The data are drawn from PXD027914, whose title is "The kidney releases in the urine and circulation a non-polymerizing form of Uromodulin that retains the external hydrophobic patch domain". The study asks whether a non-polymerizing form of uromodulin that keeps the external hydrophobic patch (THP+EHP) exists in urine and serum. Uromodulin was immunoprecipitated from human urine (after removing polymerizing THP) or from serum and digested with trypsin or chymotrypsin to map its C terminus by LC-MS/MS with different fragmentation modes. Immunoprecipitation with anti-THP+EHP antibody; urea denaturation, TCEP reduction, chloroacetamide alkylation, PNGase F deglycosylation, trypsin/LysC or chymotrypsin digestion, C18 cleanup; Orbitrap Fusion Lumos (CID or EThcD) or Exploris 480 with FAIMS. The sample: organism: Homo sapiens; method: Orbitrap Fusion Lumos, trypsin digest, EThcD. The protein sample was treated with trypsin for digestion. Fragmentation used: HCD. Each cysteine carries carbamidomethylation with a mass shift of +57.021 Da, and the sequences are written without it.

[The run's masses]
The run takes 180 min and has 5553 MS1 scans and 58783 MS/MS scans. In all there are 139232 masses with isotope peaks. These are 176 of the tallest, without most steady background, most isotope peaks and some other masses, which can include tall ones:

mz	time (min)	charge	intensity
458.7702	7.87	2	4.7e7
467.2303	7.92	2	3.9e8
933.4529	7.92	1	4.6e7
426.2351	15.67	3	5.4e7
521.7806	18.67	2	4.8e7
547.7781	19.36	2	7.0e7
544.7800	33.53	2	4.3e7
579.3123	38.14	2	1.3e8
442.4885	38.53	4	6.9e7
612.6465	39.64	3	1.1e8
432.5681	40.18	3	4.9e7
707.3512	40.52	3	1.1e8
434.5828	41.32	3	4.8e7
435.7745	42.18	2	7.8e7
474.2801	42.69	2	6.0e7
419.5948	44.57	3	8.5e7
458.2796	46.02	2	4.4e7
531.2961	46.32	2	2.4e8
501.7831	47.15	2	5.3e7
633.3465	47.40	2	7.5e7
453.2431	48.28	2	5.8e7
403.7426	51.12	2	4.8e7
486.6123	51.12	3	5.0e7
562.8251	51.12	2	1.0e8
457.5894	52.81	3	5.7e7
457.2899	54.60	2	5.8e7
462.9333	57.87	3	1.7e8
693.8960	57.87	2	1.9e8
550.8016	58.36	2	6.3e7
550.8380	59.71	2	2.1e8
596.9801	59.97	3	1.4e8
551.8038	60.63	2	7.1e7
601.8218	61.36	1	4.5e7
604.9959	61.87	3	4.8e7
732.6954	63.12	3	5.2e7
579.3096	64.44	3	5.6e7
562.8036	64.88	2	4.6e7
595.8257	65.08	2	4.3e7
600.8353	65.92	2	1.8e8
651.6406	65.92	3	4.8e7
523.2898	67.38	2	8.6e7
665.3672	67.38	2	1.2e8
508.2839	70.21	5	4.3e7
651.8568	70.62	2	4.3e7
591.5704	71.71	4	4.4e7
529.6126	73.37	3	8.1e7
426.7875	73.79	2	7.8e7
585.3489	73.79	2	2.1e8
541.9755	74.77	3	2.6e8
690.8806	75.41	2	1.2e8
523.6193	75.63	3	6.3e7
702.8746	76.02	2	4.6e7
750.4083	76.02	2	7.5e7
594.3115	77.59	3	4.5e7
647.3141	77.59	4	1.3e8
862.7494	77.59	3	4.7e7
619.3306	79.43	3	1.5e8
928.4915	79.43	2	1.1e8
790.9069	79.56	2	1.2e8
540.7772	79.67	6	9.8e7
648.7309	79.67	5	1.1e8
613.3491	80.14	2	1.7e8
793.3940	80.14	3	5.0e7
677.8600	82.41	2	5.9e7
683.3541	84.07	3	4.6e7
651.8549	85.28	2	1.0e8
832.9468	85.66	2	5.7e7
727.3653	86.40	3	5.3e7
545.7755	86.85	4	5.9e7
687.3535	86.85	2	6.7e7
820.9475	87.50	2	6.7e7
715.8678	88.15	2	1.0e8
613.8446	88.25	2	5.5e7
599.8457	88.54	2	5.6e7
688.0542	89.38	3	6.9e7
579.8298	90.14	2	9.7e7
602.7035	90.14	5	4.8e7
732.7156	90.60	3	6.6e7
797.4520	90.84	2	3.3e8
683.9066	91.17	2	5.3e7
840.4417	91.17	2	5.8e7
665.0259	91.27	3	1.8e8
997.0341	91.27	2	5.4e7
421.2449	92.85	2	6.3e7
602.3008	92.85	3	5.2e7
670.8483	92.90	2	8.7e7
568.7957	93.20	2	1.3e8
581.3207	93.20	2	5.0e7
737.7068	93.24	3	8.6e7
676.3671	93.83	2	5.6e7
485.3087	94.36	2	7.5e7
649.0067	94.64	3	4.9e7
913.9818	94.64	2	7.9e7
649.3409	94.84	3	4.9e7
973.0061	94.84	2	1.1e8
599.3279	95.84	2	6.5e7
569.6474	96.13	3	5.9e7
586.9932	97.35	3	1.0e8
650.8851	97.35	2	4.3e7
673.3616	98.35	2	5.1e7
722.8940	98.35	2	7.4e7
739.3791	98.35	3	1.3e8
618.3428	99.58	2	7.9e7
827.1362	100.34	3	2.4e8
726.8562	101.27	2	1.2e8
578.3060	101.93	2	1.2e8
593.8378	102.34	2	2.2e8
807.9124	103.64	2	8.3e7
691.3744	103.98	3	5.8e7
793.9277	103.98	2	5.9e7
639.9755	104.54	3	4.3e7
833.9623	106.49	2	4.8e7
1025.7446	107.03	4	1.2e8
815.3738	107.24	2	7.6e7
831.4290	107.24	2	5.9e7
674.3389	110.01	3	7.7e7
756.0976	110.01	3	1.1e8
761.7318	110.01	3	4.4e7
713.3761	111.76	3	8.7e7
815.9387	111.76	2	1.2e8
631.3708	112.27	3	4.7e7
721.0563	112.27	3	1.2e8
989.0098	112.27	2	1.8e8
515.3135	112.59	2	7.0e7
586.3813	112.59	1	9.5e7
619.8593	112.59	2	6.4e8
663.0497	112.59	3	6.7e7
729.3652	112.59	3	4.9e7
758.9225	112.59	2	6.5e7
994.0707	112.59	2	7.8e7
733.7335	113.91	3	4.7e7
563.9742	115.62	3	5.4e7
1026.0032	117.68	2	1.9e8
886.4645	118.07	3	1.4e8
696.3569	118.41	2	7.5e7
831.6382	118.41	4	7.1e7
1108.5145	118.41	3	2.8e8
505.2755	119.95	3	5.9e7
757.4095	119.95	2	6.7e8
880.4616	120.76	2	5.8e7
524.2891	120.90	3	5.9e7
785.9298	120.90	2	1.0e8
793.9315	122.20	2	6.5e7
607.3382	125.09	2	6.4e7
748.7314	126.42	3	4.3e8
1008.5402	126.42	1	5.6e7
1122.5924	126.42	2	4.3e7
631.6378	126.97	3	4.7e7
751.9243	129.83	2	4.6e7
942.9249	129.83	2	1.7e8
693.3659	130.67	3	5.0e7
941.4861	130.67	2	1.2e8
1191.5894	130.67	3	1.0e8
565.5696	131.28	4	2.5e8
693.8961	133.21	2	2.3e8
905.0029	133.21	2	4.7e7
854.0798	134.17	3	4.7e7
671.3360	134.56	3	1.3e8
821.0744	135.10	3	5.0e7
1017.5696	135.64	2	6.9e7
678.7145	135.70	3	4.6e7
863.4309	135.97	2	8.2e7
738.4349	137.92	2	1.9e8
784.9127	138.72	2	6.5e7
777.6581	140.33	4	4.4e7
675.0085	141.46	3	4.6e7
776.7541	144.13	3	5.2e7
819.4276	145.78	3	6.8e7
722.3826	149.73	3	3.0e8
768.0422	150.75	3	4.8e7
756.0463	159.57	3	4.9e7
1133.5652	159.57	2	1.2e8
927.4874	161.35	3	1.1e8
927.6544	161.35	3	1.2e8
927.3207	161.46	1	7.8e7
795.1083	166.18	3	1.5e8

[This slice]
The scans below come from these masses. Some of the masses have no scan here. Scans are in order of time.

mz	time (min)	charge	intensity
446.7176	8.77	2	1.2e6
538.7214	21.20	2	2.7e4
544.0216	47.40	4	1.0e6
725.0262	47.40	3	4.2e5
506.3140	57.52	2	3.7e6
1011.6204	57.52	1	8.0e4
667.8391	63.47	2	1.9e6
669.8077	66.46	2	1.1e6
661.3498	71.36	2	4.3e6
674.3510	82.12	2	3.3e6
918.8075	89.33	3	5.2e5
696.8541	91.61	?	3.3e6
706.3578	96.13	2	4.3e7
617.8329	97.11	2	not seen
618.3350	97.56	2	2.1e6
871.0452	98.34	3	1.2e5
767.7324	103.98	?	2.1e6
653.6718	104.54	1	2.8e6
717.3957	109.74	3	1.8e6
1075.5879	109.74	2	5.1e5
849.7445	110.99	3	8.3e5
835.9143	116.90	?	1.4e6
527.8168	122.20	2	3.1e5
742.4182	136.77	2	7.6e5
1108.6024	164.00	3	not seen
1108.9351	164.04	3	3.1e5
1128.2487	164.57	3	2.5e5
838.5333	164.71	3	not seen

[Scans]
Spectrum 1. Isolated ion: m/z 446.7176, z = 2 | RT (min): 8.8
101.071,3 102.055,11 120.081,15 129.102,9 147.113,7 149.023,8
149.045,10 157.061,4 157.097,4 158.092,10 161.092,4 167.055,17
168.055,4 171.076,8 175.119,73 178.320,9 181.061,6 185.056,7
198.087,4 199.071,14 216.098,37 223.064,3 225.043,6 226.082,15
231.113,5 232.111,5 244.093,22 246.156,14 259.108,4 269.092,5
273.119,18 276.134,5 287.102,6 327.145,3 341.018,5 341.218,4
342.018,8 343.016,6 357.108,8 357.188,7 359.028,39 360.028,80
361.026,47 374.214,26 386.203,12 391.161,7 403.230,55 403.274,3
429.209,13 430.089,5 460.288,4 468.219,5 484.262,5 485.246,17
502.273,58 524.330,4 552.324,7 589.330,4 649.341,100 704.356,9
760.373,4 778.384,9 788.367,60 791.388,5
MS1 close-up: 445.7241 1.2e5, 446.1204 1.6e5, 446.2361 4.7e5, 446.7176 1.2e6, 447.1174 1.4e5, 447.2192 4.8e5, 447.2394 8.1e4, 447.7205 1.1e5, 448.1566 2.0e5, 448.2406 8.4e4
ID: NEFQQAR
Probability: 0.99
Identified fragments: 175.119 = y1, 246.156 = y2, 374.214 = y3, 502.273 = y4, 649.341 = y5, 778.384 = y6, 244.093 = b2, 391.161 = b3, 158.092 = y1-17, 357.188 = y3-17, 484.262 = y4-18, 485.246 = y4-17, 760.373 = y6-18, 226.082 = b2-18, 216.098 = a2, 276.134 = int. FQ, 101.071 = imm(Q), 102.055 = imm(E), 120.081 = imm(F)

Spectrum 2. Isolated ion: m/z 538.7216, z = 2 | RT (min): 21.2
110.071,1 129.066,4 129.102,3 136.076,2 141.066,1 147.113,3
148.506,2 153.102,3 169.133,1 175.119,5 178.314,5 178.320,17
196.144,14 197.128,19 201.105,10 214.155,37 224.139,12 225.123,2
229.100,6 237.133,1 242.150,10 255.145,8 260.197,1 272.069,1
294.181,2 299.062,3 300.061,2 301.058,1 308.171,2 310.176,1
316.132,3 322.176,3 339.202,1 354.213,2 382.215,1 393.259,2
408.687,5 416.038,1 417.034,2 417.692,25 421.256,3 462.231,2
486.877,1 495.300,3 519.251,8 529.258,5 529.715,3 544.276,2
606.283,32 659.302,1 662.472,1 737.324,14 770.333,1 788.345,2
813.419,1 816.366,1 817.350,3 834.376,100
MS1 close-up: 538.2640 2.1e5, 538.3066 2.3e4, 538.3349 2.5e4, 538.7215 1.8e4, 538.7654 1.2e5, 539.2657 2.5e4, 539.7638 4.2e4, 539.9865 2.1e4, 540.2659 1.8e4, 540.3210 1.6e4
ID: QCEDSYFK
Probability: 0.85
Identified fragments: 147.113 = y1, 294.181 = y2, 544.276 = y4, 659.302 = y5, 788.345 = y6, 129.102 = y1-18, 770.333 = y6-18, 272.069 = b2-17, 529.715 = p-18^2+, 136.076 = imm(Y)

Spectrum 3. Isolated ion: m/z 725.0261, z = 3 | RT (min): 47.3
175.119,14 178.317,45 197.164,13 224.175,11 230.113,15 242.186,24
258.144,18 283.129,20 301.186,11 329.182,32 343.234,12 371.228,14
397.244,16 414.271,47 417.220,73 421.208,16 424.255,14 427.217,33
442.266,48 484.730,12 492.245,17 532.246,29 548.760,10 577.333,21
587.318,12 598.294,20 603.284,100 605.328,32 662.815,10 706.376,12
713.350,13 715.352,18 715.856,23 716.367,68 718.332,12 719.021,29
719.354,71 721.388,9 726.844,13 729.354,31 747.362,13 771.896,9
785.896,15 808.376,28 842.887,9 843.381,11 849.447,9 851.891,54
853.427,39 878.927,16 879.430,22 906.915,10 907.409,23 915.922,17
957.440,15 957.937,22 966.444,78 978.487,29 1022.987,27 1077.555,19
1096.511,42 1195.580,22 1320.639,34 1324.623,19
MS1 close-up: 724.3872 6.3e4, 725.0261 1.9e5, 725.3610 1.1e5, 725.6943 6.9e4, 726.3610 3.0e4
ID: KLTQSYQEVQDHLADGANR
Probability: 0.99
Identified fragments: 175.119 = y1, 417.220 = y4, 532.246 = y5, 603.284 = y6, 716.367 = y7, 853.427 = y8, 427.217 = y8^2+, 484.730 = y9^2+, 1096.511 = y10, 548.760 = y10^2+, 1195.580 = y11, 598.294 = y11^2+, 1324.623 = y12, 662.815 = y12^2+, 726.844 = y13^2+, 808.376 = y14^2+, 851.891 = y15^2+, 915.922 = y16^2+, 966.444 = y17^2+, 1022.987 = y18^2+, 242.186 = b2, 343.234 = b3, 721.388 = b6, 849.447 = b7, 978.487 = b8, 1077.555 = b9, 1320.639 = b11, 729.354 = b12^2+, 785.896 = b13^2+, 878.927 = b15^2+, 718.332 = y13-17^2+, 842.887 = y15-18^2+, 843.381 = y15-17^2+, 906.915 = y16-18^2+, 907.409 = y16-17^2+, 957.440 = y17-18^2+, 957.937 = y17-17^2+, 224.175 = b2-18, 719.021 = p-18^3+, 719.354 = p-17^3+, 230.113 = int. TQ, 879.430 = b15^2+ iso1

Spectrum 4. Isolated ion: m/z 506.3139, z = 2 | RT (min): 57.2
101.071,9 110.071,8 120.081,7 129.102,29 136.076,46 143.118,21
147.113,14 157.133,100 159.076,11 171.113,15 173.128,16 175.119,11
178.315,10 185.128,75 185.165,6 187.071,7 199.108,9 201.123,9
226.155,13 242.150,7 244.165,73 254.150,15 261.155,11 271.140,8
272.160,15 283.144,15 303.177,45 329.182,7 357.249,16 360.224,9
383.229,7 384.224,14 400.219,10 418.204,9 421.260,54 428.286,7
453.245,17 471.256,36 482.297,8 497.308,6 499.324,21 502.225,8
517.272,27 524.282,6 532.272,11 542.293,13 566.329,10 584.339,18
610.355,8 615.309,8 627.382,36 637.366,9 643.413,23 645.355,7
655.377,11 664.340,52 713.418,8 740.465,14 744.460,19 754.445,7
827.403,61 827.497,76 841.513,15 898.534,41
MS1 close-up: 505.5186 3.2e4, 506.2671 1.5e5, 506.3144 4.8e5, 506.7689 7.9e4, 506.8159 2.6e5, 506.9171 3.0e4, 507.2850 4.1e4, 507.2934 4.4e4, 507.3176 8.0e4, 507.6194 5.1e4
ID: IASLQAAIPK
Probability: 0.99
Identified fragments: 147.113 = y1, 244.165 = y2, 357.249 = y3, 428.286 = y4, 499.324 = y5, 627.382 = y6, 740.465 = y7, 827.497 = y8, 898.534 = y9, 185.128 = b2, 272.160 = b3, 584.339 = b6, 655.377 = b7, 129.102 = y1-18, 226.155 = y2-18, 482.297 = y5-17, 610.355 = y6-17, 254.150 = b3-18, 566.329 = b6-18, 637.366 = b7-18, 157.133 = a2, 497.308 = p-18^2+, 159.076 = int. AS, 173.128 = int. SL-28, 201.123 = int. SL, 242.150 = int. LQ, 271.140 = int. QAA, 329.182 = int. SLQ, 384.224 = int. LQAA, 400.219 = int. ASLQ, 101.071 = imm(Q)

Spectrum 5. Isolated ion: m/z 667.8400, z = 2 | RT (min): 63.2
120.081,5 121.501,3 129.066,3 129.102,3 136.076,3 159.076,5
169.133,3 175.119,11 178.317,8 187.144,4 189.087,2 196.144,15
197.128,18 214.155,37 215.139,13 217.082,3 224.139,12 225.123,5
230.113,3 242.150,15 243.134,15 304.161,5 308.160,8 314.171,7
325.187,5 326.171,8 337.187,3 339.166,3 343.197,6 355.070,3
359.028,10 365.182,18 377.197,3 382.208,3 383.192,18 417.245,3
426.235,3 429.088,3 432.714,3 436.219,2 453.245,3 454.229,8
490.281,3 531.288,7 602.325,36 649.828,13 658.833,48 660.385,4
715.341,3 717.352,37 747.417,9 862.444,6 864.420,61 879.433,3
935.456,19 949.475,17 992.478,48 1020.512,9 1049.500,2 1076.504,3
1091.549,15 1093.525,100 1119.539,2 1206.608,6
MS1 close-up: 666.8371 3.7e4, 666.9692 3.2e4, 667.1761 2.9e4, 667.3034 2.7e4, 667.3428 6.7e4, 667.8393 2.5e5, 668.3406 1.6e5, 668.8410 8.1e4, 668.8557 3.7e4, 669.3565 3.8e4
ID: QLTGAFDANIER
Probability: 0.99
Identified fragments: 175.119 = y1, 304.161 = y2, 417.245 = y3, 531.288 = y4, 602.325 = y5, 717.352 = y6, 864.420 = y7, 432.714 = y7^2+, 935.456 = y8, 992.478 = y9, 1093.525 = y10, 1206.608 = y11, 242.150 = b2, 343.197 = b3, 1076.504 = y10-17, 224.139 = b2-18, 225.123 = b2-17, 325.187 = b3-18, 326.171 = b3-17, 382.208 = b4-18, 383.192 = b4-17, 453.245 = b5-18, 454.229 = b5-17, 715.341 = b7-18, 214.155 = a2, 658.833 = p-18^2+, 129.066 = int. GA, 159.076 = int. TG, 187.144 = int. LT-28, 197.128 = int. LT-18, 215.139 = int. LT, 230.113 = int. TGA, 243.134 = int. IE, 120.081 = imm(F)

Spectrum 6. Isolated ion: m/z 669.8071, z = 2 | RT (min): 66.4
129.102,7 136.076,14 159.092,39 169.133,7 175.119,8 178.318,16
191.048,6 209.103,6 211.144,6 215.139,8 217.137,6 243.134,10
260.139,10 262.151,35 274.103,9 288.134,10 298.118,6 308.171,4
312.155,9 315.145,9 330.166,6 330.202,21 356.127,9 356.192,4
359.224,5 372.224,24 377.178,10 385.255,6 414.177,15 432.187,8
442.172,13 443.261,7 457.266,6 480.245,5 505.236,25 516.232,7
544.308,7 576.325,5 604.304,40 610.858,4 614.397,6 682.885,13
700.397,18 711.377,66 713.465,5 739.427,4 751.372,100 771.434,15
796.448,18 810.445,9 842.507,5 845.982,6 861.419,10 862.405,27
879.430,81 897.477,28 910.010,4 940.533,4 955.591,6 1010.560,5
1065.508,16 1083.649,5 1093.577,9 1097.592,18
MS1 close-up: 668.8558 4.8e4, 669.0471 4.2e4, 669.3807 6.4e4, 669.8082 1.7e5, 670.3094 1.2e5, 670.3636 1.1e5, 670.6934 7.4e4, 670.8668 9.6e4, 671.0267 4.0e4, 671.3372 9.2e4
ID: GDTWQFVQDSR
Probability: 0.99
Identified fragments: 175.119 = y1, 262.151 = y2, 377.178 = y3, 505.236 = y4, 604.304 = y5, 751.372 = y6, 879.430 = y7, 1065.508 = y8, 274.103 = b3, 861.419 = y7-18, 862.405 = y7-17, 442.172 = b4-18, 260.139 = int. TW-28, 288.134 = int. TW, 315.145 = int. WQ, 159.092 = imm(W)

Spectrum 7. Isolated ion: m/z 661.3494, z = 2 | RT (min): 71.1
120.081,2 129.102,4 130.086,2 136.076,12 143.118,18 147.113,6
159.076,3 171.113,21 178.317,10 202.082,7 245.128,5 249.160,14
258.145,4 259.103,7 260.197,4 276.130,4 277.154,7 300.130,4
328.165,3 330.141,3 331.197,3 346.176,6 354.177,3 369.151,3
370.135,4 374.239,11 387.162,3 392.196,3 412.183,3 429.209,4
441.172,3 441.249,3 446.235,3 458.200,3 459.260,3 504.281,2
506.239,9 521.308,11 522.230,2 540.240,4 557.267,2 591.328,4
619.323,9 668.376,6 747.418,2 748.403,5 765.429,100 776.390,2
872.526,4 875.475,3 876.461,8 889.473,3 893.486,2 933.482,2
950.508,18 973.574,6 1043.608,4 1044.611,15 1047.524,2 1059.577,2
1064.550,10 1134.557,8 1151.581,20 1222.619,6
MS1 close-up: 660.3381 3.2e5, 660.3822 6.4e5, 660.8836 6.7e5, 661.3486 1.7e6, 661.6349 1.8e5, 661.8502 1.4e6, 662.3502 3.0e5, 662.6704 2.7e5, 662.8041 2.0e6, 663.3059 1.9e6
ID: VASNGQPFFNLK
Probability: 0.99
Identified fragments: 147.113 = y1, 260.197 = y2, 374.239 = y3, 521.308 = y4, 668.376 = y5, 765.429 = y6, 893.486 = y7, 950.508 = y8, 1064.550 = y9, 1151.581 = y10, 1222.619 = y11, 171.113 = b2, 258.145 = b3, 429.209 = b5, 557.267 = b6, 129.102 = y1-18, 130.086 = y1-17, 504.281 = y4-17, 748.403 = y6-17, 876.461 = y7-17, 933.482 = y8-17, 1047.524 = y9-17, 1134.557 = y10-17, 354.177 = b4-18, 412.183 = b5-17, 540.240 = b6-17, 143.118 = a2, 159.076 = int. AS, 202.082 = int. SN, 245.128 = int. PF, 259.103 = int. SNG, 300.130 = int. NGQ, 330.141 = int. ASNG, 387.162 = int. SNGQ, 392.196 = int. PFF, 506.239 = int. PFFN, 619.323 = int. PFFNL, 120.081 = imm(F)

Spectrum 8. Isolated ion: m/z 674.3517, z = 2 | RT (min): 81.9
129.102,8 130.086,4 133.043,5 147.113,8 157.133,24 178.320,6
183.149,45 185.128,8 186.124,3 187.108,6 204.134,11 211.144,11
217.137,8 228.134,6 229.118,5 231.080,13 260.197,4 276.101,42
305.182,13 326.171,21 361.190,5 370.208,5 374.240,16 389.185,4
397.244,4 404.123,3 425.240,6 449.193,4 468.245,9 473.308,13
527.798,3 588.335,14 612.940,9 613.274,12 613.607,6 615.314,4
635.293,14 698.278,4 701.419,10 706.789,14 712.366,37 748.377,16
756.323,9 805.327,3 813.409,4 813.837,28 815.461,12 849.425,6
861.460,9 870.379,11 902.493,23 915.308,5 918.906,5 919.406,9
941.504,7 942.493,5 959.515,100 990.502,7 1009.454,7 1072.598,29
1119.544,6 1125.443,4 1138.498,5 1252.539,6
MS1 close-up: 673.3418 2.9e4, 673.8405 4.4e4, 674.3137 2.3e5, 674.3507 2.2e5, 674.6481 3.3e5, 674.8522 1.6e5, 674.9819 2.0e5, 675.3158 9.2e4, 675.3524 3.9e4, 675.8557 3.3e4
ID: SGMLGSNLDVNLK
Probability: 0.99
Identified fragments: 147.113 = y1, 260.197 = y2, 374.240 = y3, 473.308 = y4, 588.335 = y5, 701.419 = y6, 815.461 = y7, 902.493 = y8, 959.515 = y9, 1072.598 = y10, 276.101 = b3, 389.185 = b4, 129.102 = y1-18, 130.086 = y1-17, 941.504 = y9-18, 942.493 = y9-17, 527.798 = y10-18^2+, 361.190 = a4
Apparently also in the isolation window: ALPIDVCNECHPFYTGK [z=3] - 185.128 = b2, 204.134 = y2, 305.182 = y3, 468.245 = y4, 615.314 = y5, 712.366 = y6, 849.425 = y7, 1009.454 = y8, 1138.498 = y9, 1252.539 = y10

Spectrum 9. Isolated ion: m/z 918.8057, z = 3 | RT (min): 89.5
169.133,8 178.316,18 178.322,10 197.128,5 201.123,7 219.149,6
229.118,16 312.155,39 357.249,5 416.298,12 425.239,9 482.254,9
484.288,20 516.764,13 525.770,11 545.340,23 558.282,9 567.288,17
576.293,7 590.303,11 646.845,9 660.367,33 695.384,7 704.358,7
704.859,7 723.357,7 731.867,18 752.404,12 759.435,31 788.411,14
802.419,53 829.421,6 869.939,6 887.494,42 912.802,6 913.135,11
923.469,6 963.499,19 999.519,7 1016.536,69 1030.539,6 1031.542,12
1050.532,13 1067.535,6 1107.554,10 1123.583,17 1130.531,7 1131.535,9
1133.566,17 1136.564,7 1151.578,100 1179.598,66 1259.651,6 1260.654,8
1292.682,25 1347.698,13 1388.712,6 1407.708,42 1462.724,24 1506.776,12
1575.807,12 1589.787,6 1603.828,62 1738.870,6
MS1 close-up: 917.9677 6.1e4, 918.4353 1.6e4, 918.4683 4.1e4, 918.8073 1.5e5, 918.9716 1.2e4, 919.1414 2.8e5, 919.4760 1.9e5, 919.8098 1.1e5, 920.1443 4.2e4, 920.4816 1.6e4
ID: VEVRPNGPNSTPVDLYEQVDELRK
Probability: 0.99
Identified fragments: 416.298 = y3, 545.340 = y4, 660.367 = y5, 759.435 = y6, 887.494 = y7, 1016.536 = y8, 1179.598 = y9, 590.303 = y9^2+, 1292.682 = y10, 646.845 = y10^2+, 1407.708 = y11, 704.358 = y11^2+, 1506.776 = y12, 1603.828 = y13, 802.419 = y13^2+, 229.118 = b2, 484.288 = b4, 695.384 = b6, 752.404 = b7, 963.499 = b9, 482.254 = b9^2+, 1050.532 = b10, 525.770 = b10^2+, 1151.578 = b11, 576.293 = b11^2+, 1347.698 = b13, 1462.724 = b14, 731.867 = b14^2+, 1575.807 = b15, 788.411 = b15^2+, 1738.870 = b16, 869.939 = b16^2+, 516.764 = b10-18^2+, 1133.566 = b11-18, 567.288 = b11-18^2+, 723.357 = b14-17^2+, 201.123 = a2, 1123.583 = a11, 912.802 = p-18^3+, 913.135 = p-17^3+, 169.133 = int. PV-28, 197.128 = int. PV, 312.155 = int. PVD, 425.239 = int. PVDL, 704.859 = y11^2+ iso1

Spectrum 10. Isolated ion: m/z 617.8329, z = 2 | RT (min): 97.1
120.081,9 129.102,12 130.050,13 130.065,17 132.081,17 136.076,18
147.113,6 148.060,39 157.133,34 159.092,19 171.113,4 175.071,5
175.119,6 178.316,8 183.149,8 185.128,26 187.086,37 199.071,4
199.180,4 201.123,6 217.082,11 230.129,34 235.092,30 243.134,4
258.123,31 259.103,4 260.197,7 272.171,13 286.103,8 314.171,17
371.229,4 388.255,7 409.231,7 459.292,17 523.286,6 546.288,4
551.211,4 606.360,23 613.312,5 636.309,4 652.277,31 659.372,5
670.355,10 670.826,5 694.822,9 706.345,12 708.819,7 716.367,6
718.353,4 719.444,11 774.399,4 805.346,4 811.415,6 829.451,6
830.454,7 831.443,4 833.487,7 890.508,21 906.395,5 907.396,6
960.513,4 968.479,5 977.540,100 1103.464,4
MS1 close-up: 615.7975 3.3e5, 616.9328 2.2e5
ID: AWSGNLFAQLK
Probability: 0.99
Identified fragments: 147.113 = y1, 260.197 = y2, 388.255 = y3, 459.292 = y4, 606.360 = y5, 719.444 = y6, 833.487 = y7, 890.508 = y8, 977.540 = y9, 258.123 = b2, 129.102 = y1-18, 371.229 = y3-17, 960.513 = y9-17, 230.129 = a2, 259.103 = int. SGN, 120.081 = imm(F), 159.092 = imm(W)

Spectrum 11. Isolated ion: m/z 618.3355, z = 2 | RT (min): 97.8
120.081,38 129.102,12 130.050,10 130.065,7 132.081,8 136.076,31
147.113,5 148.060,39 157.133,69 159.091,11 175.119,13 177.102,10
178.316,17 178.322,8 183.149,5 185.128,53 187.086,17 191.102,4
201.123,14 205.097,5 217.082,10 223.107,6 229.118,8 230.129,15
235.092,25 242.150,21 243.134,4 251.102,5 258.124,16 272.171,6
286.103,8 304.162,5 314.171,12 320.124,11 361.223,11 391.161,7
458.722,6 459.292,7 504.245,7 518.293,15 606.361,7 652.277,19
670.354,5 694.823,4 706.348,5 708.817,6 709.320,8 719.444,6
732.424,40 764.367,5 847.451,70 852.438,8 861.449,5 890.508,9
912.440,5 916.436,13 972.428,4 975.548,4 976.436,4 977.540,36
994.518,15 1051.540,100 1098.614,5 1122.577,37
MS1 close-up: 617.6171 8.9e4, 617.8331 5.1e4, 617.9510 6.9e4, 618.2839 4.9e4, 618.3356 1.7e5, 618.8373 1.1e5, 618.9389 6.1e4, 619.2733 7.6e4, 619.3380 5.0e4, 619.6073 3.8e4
ID: AWSGNLFAQLK via the M+1 peak
Probability: 0.90
Identified fragments: 147.113 = y1, 459.292 = y4, 606.361 = y5, 719.444 = y6, 890.508 = y8, 977.540 = y9, 258.124 = b2, 129.102 = y1-18, 230.129 = a2, 120.081 = imm(F), 159.091 = imm(W)

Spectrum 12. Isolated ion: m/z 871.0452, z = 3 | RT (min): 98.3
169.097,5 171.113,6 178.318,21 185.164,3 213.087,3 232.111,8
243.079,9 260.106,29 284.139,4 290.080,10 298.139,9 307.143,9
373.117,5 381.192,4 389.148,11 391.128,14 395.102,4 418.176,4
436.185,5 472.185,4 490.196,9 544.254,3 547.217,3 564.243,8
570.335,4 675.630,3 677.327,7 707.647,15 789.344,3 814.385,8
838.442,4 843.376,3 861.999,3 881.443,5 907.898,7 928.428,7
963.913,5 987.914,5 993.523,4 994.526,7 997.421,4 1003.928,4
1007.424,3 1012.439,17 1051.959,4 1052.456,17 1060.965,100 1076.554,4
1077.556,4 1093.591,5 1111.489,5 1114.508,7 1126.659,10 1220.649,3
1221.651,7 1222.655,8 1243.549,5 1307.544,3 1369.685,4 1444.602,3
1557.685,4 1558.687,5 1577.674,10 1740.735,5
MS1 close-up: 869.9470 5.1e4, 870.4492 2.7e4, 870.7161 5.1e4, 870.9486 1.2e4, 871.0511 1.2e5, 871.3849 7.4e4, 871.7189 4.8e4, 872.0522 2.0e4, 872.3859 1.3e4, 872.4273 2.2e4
ID: VCETPPWYGNYEWNHLQECK via the M+1 peak
Probability: 0.99
Identified fragments: 307.143 = y2, 436.185 = y3, 564.243 = y4, 677.327 = y5, 814.385 = y6, 928.428 = y7, 1114.508 = y8, 1243.549 = y9, 1577.674 = y12, 789.344 = y12^2+, 1740.735 = y13, 963.913 = y14^2+, 1012.439 = y15^2+, 1060.965 = y16^2+, 1111.489 = y17^2+, 260.106 = b2, 389.148 = b3, 490.196 = b4, 418.176 = y3-18, 547.217 = y4-17, 1003.928 = y15-17^2+, 1051.959 = y16-18^2+, 1052.456 = y16-17^2+, 472.185 = b4-18, 232.111 = a2, 284.139 = int. PW, 290.080 = int. CE, 373.117 = int. CET-18, 381.192 = int. PPW, 391.128 = int. CET, 544.254 = int. PPWY

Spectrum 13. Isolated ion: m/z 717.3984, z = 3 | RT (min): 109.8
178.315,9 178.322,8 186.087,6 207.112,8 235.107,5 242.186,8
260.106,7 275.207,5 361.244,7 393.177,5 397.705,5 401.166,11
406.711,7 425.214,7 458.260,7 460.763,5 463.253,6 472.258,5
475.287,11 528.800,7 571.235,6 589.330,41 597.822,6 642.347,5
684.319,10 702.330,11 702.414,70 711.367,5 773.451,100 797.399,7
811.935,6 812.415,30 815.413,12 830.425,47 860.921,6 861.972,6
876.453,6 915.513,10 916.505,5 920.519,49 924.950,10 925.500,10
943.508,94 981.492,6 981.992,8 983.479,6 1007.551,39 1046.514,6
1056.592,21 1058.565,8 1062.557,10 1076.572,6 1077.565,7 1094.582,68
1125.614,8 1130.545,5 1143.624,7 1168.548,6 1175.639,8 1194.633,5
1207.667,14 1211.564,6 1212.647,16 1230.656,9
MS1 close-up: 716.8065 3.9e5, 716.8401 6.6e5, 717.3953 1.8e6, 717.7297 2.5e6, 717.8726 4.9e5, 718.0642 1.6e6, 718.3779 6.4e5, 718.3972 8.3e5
ID: KLPSTDSTLLSSFAINNTIK
Probability: 0.85
Lower-ranked matches: KLPSTDSTLLSSFAINNTLK, probability 0.15
Identified fragments for the leading candidate: 361.244 = y3, 475.287 = y4, 589.330 = y5, 702.414 = y6, 773.451 = y7, 920.519 = y8, 460.763 = y8^2+, 1007.551 = y9, 1094.582 = y10, 1207.667 = y11, 242.186 = b2, 642.347 = b6, 830.425 = b8, 943.508 = b9, 472.258 = b9^2+, 1056.592 = b10, 528.800 = b10^2+, 1143.624 = b11, 1230.656 = b12, 458.260 = y4-17, 1076.572 = y10-18, 1077.565 = y10-17, 711.367 = b7-18, 812.415 = b8-18, 406.711 = b8-18^2+, 925.500 = b9-18, 463.253 = b9-18^2+, 1125.614 = b11-18, 1212.647 = b12-18, 915.513 = a9, 207.112 = int. SF-28, 235.107 = int. SF, 393.177 = int. SSFA, 401.166 = int. PSTD

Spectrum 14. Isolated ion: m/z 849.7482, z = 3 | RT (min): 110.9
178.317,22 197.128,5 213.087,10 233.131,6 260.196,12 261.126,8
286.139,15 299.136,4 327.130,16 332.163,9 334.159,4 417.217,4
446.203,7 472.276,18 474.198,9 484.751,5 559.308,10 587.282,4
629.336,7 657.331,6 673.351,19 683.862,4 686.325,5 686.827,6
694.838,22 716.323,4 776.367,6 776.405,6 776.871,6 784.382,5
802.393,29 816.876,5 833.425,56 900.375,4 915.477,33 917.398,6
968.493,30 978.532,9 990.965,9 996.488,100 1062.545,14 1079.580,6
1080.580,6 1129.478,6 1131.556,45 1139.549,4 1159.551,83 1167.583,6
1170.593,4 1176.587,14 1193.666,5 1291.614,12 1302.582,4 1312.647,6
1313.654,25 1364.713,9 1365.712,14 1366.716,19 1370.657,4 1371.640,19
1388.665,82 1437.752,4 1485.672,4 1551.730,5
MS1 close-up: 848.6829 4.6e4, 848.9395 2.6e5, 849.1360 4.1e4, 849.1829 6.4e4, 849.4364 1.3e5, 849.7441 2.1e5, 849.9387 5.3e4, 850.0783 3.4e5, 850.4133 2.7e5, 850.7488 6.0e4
ID: RQGVTSFGYYPDNFLENSPDLK
Probability: 0.99
Identified fragments: 260.196 = y2, 472.276 = y4, 559.308 = y5, 673.351 = y6, 802.393 = y7, 915.477 = y8, 1062.545 = y9, 1176.587 = y10, 1291.614 = y11, 1388.665 = y12, 694.838 = y12^2+, 1551.730 = y13, 776.367 = y13^2+, 629.336 = b6, 776.405 = b7, 833.425 = b8, 417.217 = b8^2+, 996.488 = b9, 1159.551 = b10, 1371.640 = b12, 686.325 = b12^2+, 1485.672 = b13, 816.876 = b14^2+, 784.382 = y7-18, 1370.657 = y12-18, 968.493 = a9, 1131.556 = a10, 213.087 = int. PD, 299.136 = int. NSP, 327.130 = int. PDN, 474.198 = int. PDNF, 587.282 = int. PDNFL, 716.323 = int. PDNFLE, 686.827 = b12^2+ iso1, 776.871 = y13^2+ iso1

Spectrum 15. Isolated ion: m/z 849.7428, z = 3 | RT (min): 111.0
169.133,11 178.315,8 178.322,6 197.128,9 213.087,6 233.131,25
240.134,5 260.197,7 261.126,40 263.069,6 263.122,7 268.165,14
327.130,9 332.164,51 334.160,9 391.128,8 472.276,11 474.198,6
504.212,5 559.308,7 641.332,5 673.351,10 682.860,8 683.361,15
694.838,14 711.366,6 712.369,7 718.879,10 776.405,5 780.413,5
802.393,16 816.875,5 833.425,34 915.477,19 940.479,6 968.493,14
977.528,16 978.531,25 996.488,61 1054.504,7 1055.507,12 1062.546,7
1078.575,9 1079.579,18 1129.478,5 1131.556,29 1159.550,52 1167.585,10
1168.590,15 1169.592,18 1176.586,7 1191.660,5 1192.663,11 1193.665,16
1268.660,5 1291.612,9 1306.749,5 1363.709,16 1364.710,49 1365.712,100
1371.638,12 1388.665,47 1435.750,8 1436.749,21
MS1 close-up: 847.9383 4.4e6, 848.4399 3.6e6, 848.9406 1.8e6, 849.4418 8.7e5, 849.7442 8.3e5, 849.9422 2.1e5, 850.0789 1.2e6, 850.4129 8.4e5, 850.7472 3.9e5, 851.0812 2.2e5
The same precursor as scan 14 and at about the same time. Shared peaks include scan 14's y6, y7, y8, y9, y10, y11, y12 and y12^2+.
ID: RQGVTSFGYYPDNFLENSPDLK
Probability: 0.99
Identified fragments: 260.197 = y2, 472.276 = y4, 559.308 = y5, 673.351 = y6, 802.393 = y7, 915.477 = y8, 1062.546 = y9, 1176.586 = y10, 1291.612 = y11, 1388.665 = y12, 694.838 = y12^2+, 776.405 = b7, 833.425 = b8, 996.488 = b9, 1159.550 = b10, 1371.638 = b12, 816.875 = b14^2+, 968.493 = a9, 1131.556 = a10, 327.130 = int. PDN, 474.198 = int. PDNF

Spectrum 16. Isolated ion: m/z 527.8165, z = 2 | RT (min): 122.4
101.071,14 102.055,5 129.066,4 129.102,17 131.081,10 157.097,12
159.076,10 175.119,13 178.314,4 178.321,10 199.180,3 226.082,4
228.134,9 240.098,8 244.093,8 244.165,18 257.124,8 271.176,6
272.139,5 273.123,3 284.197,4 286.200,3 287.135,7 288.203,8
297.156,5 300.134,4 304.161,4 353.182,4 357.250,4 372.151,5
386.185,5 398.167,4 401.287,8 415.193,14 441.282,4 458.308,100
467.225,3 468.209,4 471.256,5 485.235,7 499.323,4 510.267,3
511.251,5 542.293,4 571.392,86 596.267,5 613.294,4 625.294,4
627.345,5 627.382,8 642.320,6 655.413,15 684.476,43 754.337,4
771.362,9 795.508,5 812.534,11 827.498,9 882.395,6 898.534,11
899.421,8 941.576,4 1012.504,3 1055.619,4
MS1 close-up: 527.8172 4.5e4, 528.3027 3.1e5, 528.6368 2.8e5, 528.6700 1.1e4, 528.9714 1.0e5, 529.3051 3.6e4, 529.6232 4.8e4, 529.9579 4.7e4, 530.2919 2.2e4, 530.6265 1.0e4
Compared with scan 4, the neutral mass is about 43.01 Da heavier. Shared peaks include that scan's y2, y3, y5, y6, y8 and y9. Moved by the same mass: that scan's b2 to 228.134, b6 to 627.345.
ID: [Carbamyl]-IASLQAAIPK
Probability: 0.90
Identified fragments: 244.165 = y2, 357.250 = y3, 499.323 = y5, 627.382 = y6, 827.498 = y8, 898.534 = y9, 157.097 = b1, 228.134 = b2, 627.345 = b6, 297.156 = b3-18, 129.102 = a1, 101.071 = imm(Q)

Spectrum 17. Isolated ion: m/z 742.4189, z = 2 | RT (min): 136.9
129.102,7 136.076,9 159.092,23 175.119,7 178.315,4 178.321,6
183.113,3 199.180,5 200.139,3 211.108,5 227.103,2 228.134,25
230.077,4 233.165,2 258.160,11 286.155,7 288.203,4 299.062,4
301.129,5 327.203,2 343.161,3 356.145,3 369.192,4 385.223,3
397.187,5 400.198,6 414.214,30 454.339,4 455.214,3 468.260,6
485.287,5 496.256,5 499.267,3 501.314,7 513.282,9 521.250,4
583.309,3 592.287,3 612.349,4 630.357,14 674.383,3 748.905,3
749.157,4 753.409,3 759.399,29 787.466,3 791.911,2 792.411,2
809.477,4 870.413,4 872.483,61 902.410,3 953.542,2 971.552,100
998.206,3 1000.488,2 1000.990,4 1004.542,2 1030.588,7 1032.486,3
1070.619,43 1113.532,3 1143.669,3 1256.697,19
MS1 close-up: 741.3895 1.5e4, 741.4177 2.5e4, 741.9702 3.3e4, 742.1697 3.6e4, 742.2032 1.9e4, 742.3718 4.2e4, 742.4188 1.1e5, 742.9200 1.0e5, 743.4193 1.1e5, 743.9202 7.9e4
ID: LNWVVLEENVLR
Probability: 0.99
Identified fragments: 175.119 = y1, 288.203 = y2, 501.314 = y4, 630.357 = y5, 759.399 = y6, 872.483 = y7, 971.552 = y8, 1070.619 = y9, 1256.697 = y10, 228.134 = b2, 414.214 = b3, 513.282 = b4, 612.349 = b5, 953.542 = y8-18, 211.108 = b2-17, 397.187 = b3-17, 496.256 = b4-17, 200.139 = a2, 485.287 = a4, 258.160 = int. WV-28, 286.155 = int. WV, 301.129 = int. NW, 327.203 = int. NVL, 343.161 = int. ENV, 385.223 = int. WVV, 400.198 = int. NWV, 499.267 = int. NWVV, 159.092 = imm(W)

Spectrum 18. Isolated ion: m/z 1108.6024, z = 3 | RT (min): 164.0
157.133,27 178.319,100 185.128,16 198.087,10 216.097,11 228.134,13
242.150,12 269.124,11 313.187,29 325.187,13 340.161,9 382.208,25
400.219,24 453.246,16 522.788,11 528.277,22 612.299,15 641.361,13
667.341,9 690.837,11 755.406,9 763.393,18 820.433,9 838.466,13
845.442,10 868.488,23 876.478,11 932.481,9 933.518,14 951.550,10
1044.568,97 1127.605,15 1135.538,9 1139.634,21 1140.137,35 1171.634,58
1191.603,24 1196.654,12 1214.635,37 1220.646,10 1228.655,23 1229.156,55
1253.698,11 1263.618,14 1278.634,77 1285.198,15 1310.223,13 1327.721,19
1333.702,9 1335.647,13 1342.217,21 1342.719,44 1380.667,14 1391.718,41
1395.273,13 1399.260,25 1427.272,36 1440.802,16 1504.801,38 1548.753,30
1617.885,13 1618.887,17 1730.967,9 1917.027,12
ID: AIQSAGLNLNPTNLGELLLISM[Oxidation]PALTEETRK
Probability: 0.99
Identified fragments: 763.393 = y6, 876.478 = y7, 1044.568 = y9, 522.788 = y9^2+, 1191.603 = y10, 1278.634 = y11, 1391.718 = y12, 1504.801 = y13, 1617.885 = y14, 1730.967 = y15, 1917.027 = y17, 1171.634 = y21^2+, 1228.655 = y22^2+, 1285.198 = y23^2+, 1342.217 = y24^2+, 1427.272 = y26^2+, 185.128 = b2, 313.187 = b3, 400.219 = b4, 528.277 = b6, 641.361 = b7, 755.406 = b8, 868.488 = b9, 1127.605 = y10-64, 1214.635 = y11-64, 1327.721 = y12-64, 1440.802 = y13-64, 1139.634 = y21-64^2+, 1196.654 = y22-64^2+, 1310.223 = y24-64^2+, 1333.702 = y24-17^2+, 1395.273 = y26-64^2+, 453.246 = b5-18, 157.133 = a2, 198.087 = int. QS-18, 216.097 = int. QS, 228.134 = int. LN, 242.150 = int. IQ, 325.187 = int. LNP, 612.299 = int. PTNLGE, 1140.137 = y21-64^2+ iso1, 1229.156 = y22^2+ iso1, 1342.719 = y24^2+ iso1, 1618.887 = y14 iso1

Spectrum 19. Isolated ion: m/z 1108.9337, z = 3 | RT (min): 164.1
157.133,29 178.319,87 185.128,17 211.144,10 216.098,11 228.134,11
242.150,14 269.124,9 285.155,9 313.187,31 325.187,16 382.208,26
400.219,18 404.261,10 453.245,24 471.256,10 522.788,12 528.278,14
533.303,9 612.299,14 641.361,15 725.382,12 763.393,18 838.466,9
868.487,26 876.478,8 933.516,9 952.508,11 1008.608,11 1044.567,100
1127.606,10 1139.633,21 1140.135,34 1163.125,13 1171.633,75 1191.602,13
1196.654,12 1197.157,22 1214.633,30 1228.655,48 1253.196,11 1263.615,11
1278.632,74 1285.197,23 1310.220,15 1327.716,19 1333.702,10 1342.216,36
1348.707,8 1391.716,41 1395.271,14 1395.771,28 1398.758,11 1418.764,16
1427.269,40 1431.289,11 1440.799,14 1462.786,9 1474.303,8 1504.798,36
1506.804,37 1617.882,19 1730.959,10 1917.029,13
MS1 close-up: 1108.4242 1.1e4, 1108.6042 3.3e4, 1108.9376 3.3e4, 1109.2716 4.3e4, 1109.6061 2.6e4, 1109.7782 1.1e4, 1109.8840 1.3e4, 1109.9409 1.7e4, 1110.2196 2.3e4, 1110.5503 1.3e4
ID: AIQSAGLNLNPTNLGELLLISM[Oxidation]PALTEETRK via the M+1 peak
Probability: 0.99
Identified fragments: 404.261 = y3, 533.303 = y4, 763.393 = y6, 876.478 = y7, 1044.567 = y9, 522.788 = y9^2+, 1191.602 = y10, 1278.632 = y11, 1391.716 = y12, 1504.798 = y13, 1617.882 = y14, 1730.959 = y15, 1917.029 = y17, 1171.633 = y21^2+, 1228.655 = y22^2+, 1285.197 = y23^2+, 1342.216 = y24^2+, 1398.758 = y25^2+, 1427.269 = y26^2+, 1462.786 = y27^2+, 185.128 = b2, 313.187 = b3, 400.219 = b4, 471.256 = b5, 528.278 = b6, 641.361 = b7, 868.487 = b9, 1127.606 = y10-64, 1214.633 = y11-64, 1327.716 = y12-64, 1440.799 = y13-64, 1139.633 = y21-64^2+, 1163.125 = y21-17^2+, 1196.654 = y22-64^2+, 1253.196 = y23-64^2+, 1310.220 = y24-64^2+, 1333.702 = y24-17^2+, 1395.271 = y26-64^2+, 1418.764 = y26-17^2+, 453.245 = b5-18, 157.133 = a2, 216.098 = int. QS, 228.134 = int. LN, 242.150 = int. IQ, 285.155 = int. GLN, 325.187 = int. LNP, 612.299 = int. PTNLGE, 1140.135 = y21-64^2+ iso1, 1197.157 = y22-64^2+ iso1, 1395.771 = y26-64^2+ iso1

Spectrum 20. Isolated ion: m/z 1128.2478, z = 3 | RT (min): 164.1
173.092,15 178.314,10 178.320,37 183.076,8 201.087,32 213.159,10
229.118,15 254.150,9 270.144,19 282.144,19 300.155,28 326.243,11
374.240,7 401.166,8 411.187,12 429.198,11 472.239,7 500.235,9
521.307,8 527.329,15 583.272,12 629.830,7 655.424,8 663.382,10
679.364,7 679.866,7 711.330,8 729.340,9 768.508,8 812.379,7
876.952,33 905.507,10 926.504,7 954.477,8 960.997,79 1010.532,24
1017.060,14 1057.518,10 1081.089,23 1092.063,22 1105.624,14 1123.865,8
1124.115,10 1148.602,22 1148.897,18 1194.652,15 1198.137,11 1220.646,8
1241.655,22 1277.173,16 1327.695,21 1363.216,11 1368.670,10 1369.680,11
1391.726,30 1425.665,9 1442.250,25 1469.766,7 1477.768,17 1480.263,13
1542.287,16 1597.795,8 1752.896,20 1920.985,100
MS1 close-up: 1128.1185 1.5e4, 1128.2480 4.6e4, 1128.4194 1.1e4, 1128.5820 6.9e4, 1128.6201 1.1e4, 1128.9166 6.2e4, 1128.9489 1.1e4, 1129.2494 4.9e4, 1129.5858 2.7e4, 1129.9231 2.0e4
ID: EAVEATGATASVIYVPAPFCKDSILEAAFGGIK
Probability: 0.99
Identified fragments: 374.240 = y4, 521.307 = y5, 663.382 = y7, 905.507 = y9, 1105.624 = y11, 1220.646 = y12, 1752.896 = y16, 876.952 = y16^2+, 1920.985 = y18, 960.997 = y18^2+, 1010.532 = y19^2+, 1092.063 = y20^2+, 1148.602 = y21^2+, 1198.137 = y22^2+, 1241.655 = y23^2+, 1277.173 = y24^2+, 1327.695 = y25^2+, 1363.216 = y26^2+, 1391.726 = y27^2+, 1442.250 = y28^2+, 1477.768 = y29^2+, 1542.287 = y30^2+, 201.087 = b2, 300.155 = b3, 429.198 = b4, 500.235 = b5, 729.340 = b8, 183.076 = b2-18, 282.144 = b3-18, 411.187 = b4-18, 583.272 = b6-18, 711.330 = b8-18, 812.379 = b9-18, 173.092 = a2, 472.239 = a5, 213.159 = int. VI, 229.118 = int. VE

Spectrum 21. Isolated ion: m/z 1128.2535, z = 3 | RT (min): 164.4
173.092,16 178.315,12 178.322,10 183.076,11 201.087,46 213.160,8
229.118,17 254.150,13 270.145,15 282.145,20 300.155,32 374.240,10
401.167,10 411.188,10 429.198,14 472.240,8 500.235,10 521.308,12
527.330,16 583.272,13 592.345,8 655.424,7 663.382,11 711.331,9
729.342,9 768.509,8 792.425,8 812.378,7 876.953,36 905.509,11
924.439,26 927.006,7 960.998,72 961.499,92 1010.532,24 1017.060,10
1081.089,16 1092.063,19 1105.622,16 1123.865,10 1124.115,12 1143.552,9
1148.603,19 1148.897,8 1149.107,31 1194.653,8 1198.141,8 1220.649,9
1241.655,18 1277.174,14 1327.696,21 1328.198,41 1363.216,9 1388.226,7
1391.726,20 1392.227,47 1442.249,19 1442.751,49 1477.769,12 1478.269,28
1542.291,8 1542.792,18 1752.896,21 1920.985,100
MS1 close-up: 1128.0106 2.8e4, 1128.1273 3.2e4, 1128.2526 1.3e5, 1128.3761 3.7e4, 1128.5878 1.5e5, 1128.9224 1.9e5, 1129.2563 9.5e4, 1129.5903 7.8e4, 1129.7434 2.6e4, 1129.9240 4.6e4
The same precursor as scan 20 and at about the same time. The peaks in common include scan 20's y23^2+, y24^2+, y25^2+, y26^2+, y27^2+, y28^2+, y29^2+ and y30^2+.
ID: EAVEATGATASVIYVPAPFCKDSILEAAFGGIK
Probability: 0.90
Identified fragments: 374.240 = y4, 521.308 = y5, 592.345 = y6, 663.382 = y7, 792.425 = y8, 905.509 = y9, 1105.622 = y11, 1220.649 = y12, 1752.896 = y16, 876.953 = y16^2+, 1920.985 = y18, 960.998 = y18^2+, 1010.532 = y19^2+, 1092.063 = y20^2+, 1148.603 = y21^2+, 1198.141 = y22^2+, 1241.655 = y23^2+, 1277.174 = y24^2+, 1327.696 = y25^2+, 1363.216 = y26^2+, 1391.726 = y27^2+, 1442.249 = y28^2+, 1477.769 = y29^2+, 1542.291 = y30^2+, 201.087 = b2, 300.155 = b3, 429.198 = b4, 500.235 = b5, 729.342 = b8, 183.076 = b2-18, 282.145 = b3-18, 411.188 = b4-18, 583.272 = b6-18, 711.331 = b8-18, 812.378 = b9-18, 173.092 = a2, 472.240 = a5, 213.160 = int. VI, 229.118 = int. VE, 961.499 = y18^2+ iso1, 1149.107 = y21^2+ iso1, 1328.198 = y25^2+ iso1, 1392.227 = y27^2+ iso1, 1442.751 = y28^2+ iso1, 1478.269 = y29^2+ iso1, 1542.792 = y30^2+ iso1

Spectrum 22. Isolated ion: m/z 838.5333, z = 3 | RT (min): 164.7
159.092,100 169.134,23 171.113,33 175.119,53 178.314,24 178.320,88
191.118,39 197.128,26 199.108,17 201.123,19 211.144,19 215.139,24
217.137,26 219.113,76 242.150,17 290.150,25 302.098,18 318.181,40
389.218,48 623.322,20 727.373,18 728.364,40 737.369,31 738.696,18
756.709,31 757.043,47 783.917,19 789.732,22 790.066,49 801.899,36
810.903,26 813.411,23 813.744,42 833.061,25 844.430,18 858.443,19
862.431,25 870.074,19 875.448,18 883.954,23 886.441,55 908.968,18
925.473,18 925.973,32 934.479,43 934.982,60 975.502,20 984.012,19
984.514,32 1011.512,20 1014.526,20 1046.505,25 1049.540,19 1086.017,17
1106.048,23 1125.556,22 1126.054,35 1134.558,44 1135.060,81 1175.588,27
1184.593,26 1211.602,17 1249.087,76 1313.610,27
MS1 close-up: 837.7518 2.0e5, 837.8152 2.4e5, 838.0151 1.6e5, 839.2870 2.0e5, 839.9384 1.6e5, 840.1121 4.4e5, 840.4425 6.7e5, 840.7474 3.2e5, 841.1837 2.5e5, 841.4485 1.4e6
ID: no peptide assigned

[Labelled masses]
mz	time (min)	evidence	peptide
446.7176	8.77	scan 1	NEFQQAR
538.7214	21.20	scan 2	QCEDSYFK
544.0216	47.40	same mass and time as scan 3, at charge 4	KLTQSYQEVQDHLADGANR
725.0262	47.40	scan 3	KLTQSYQEVQDHLADGANR
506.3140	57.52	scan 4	IASLQAAIPK
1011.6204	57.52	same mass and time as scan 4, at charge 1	IASLQAAIPK
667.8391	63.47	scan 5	QLTGAFDANIER
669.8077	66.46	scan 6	GDTWQFVQDSR
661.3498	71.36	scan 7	VASNGQPFFNLK
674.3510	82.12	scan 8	SGMLGSNLDVNLK
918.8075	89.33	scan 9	VEVRPNGPNSTPVDLYEQVDELRK
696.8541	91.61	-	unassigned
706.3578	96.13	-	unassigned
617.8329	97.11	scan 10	AWSGNLFAQLK
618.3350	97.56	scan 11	AWSGNLFAQLK via the M+1 peak
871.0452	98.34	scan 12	VCETPPWYGNYEWNHLQECK via the M+1 peak
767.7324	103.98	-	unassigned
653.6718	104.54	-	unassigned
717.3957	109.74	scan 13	KLPSTDSTLLSSFAINNTIK
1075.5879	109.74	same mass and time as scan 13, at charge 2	KLPSTDSTLLSSFAINNTIK
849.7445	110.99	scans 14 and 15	RQGVTSFGYYPDNFLENSPDLK
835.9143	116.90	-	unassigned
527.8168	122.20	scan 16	[Carbamyl]-IASLQAAIPK
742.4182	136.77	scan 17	LNWVVLEENVLR
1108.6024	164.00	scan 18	AIQSAGLNLNPTNLGELLLISM[Oxidation]PALTEETRK
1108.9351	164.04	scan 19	AIQSAGLNLNPTNLGELLLISM[Oxidation]PALTEETRK via the M+1 peak
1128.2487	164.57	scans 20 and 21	EAVEATGATASVIYVPAPFCKDSILEAAFGGIK
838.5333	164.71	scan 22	unassigned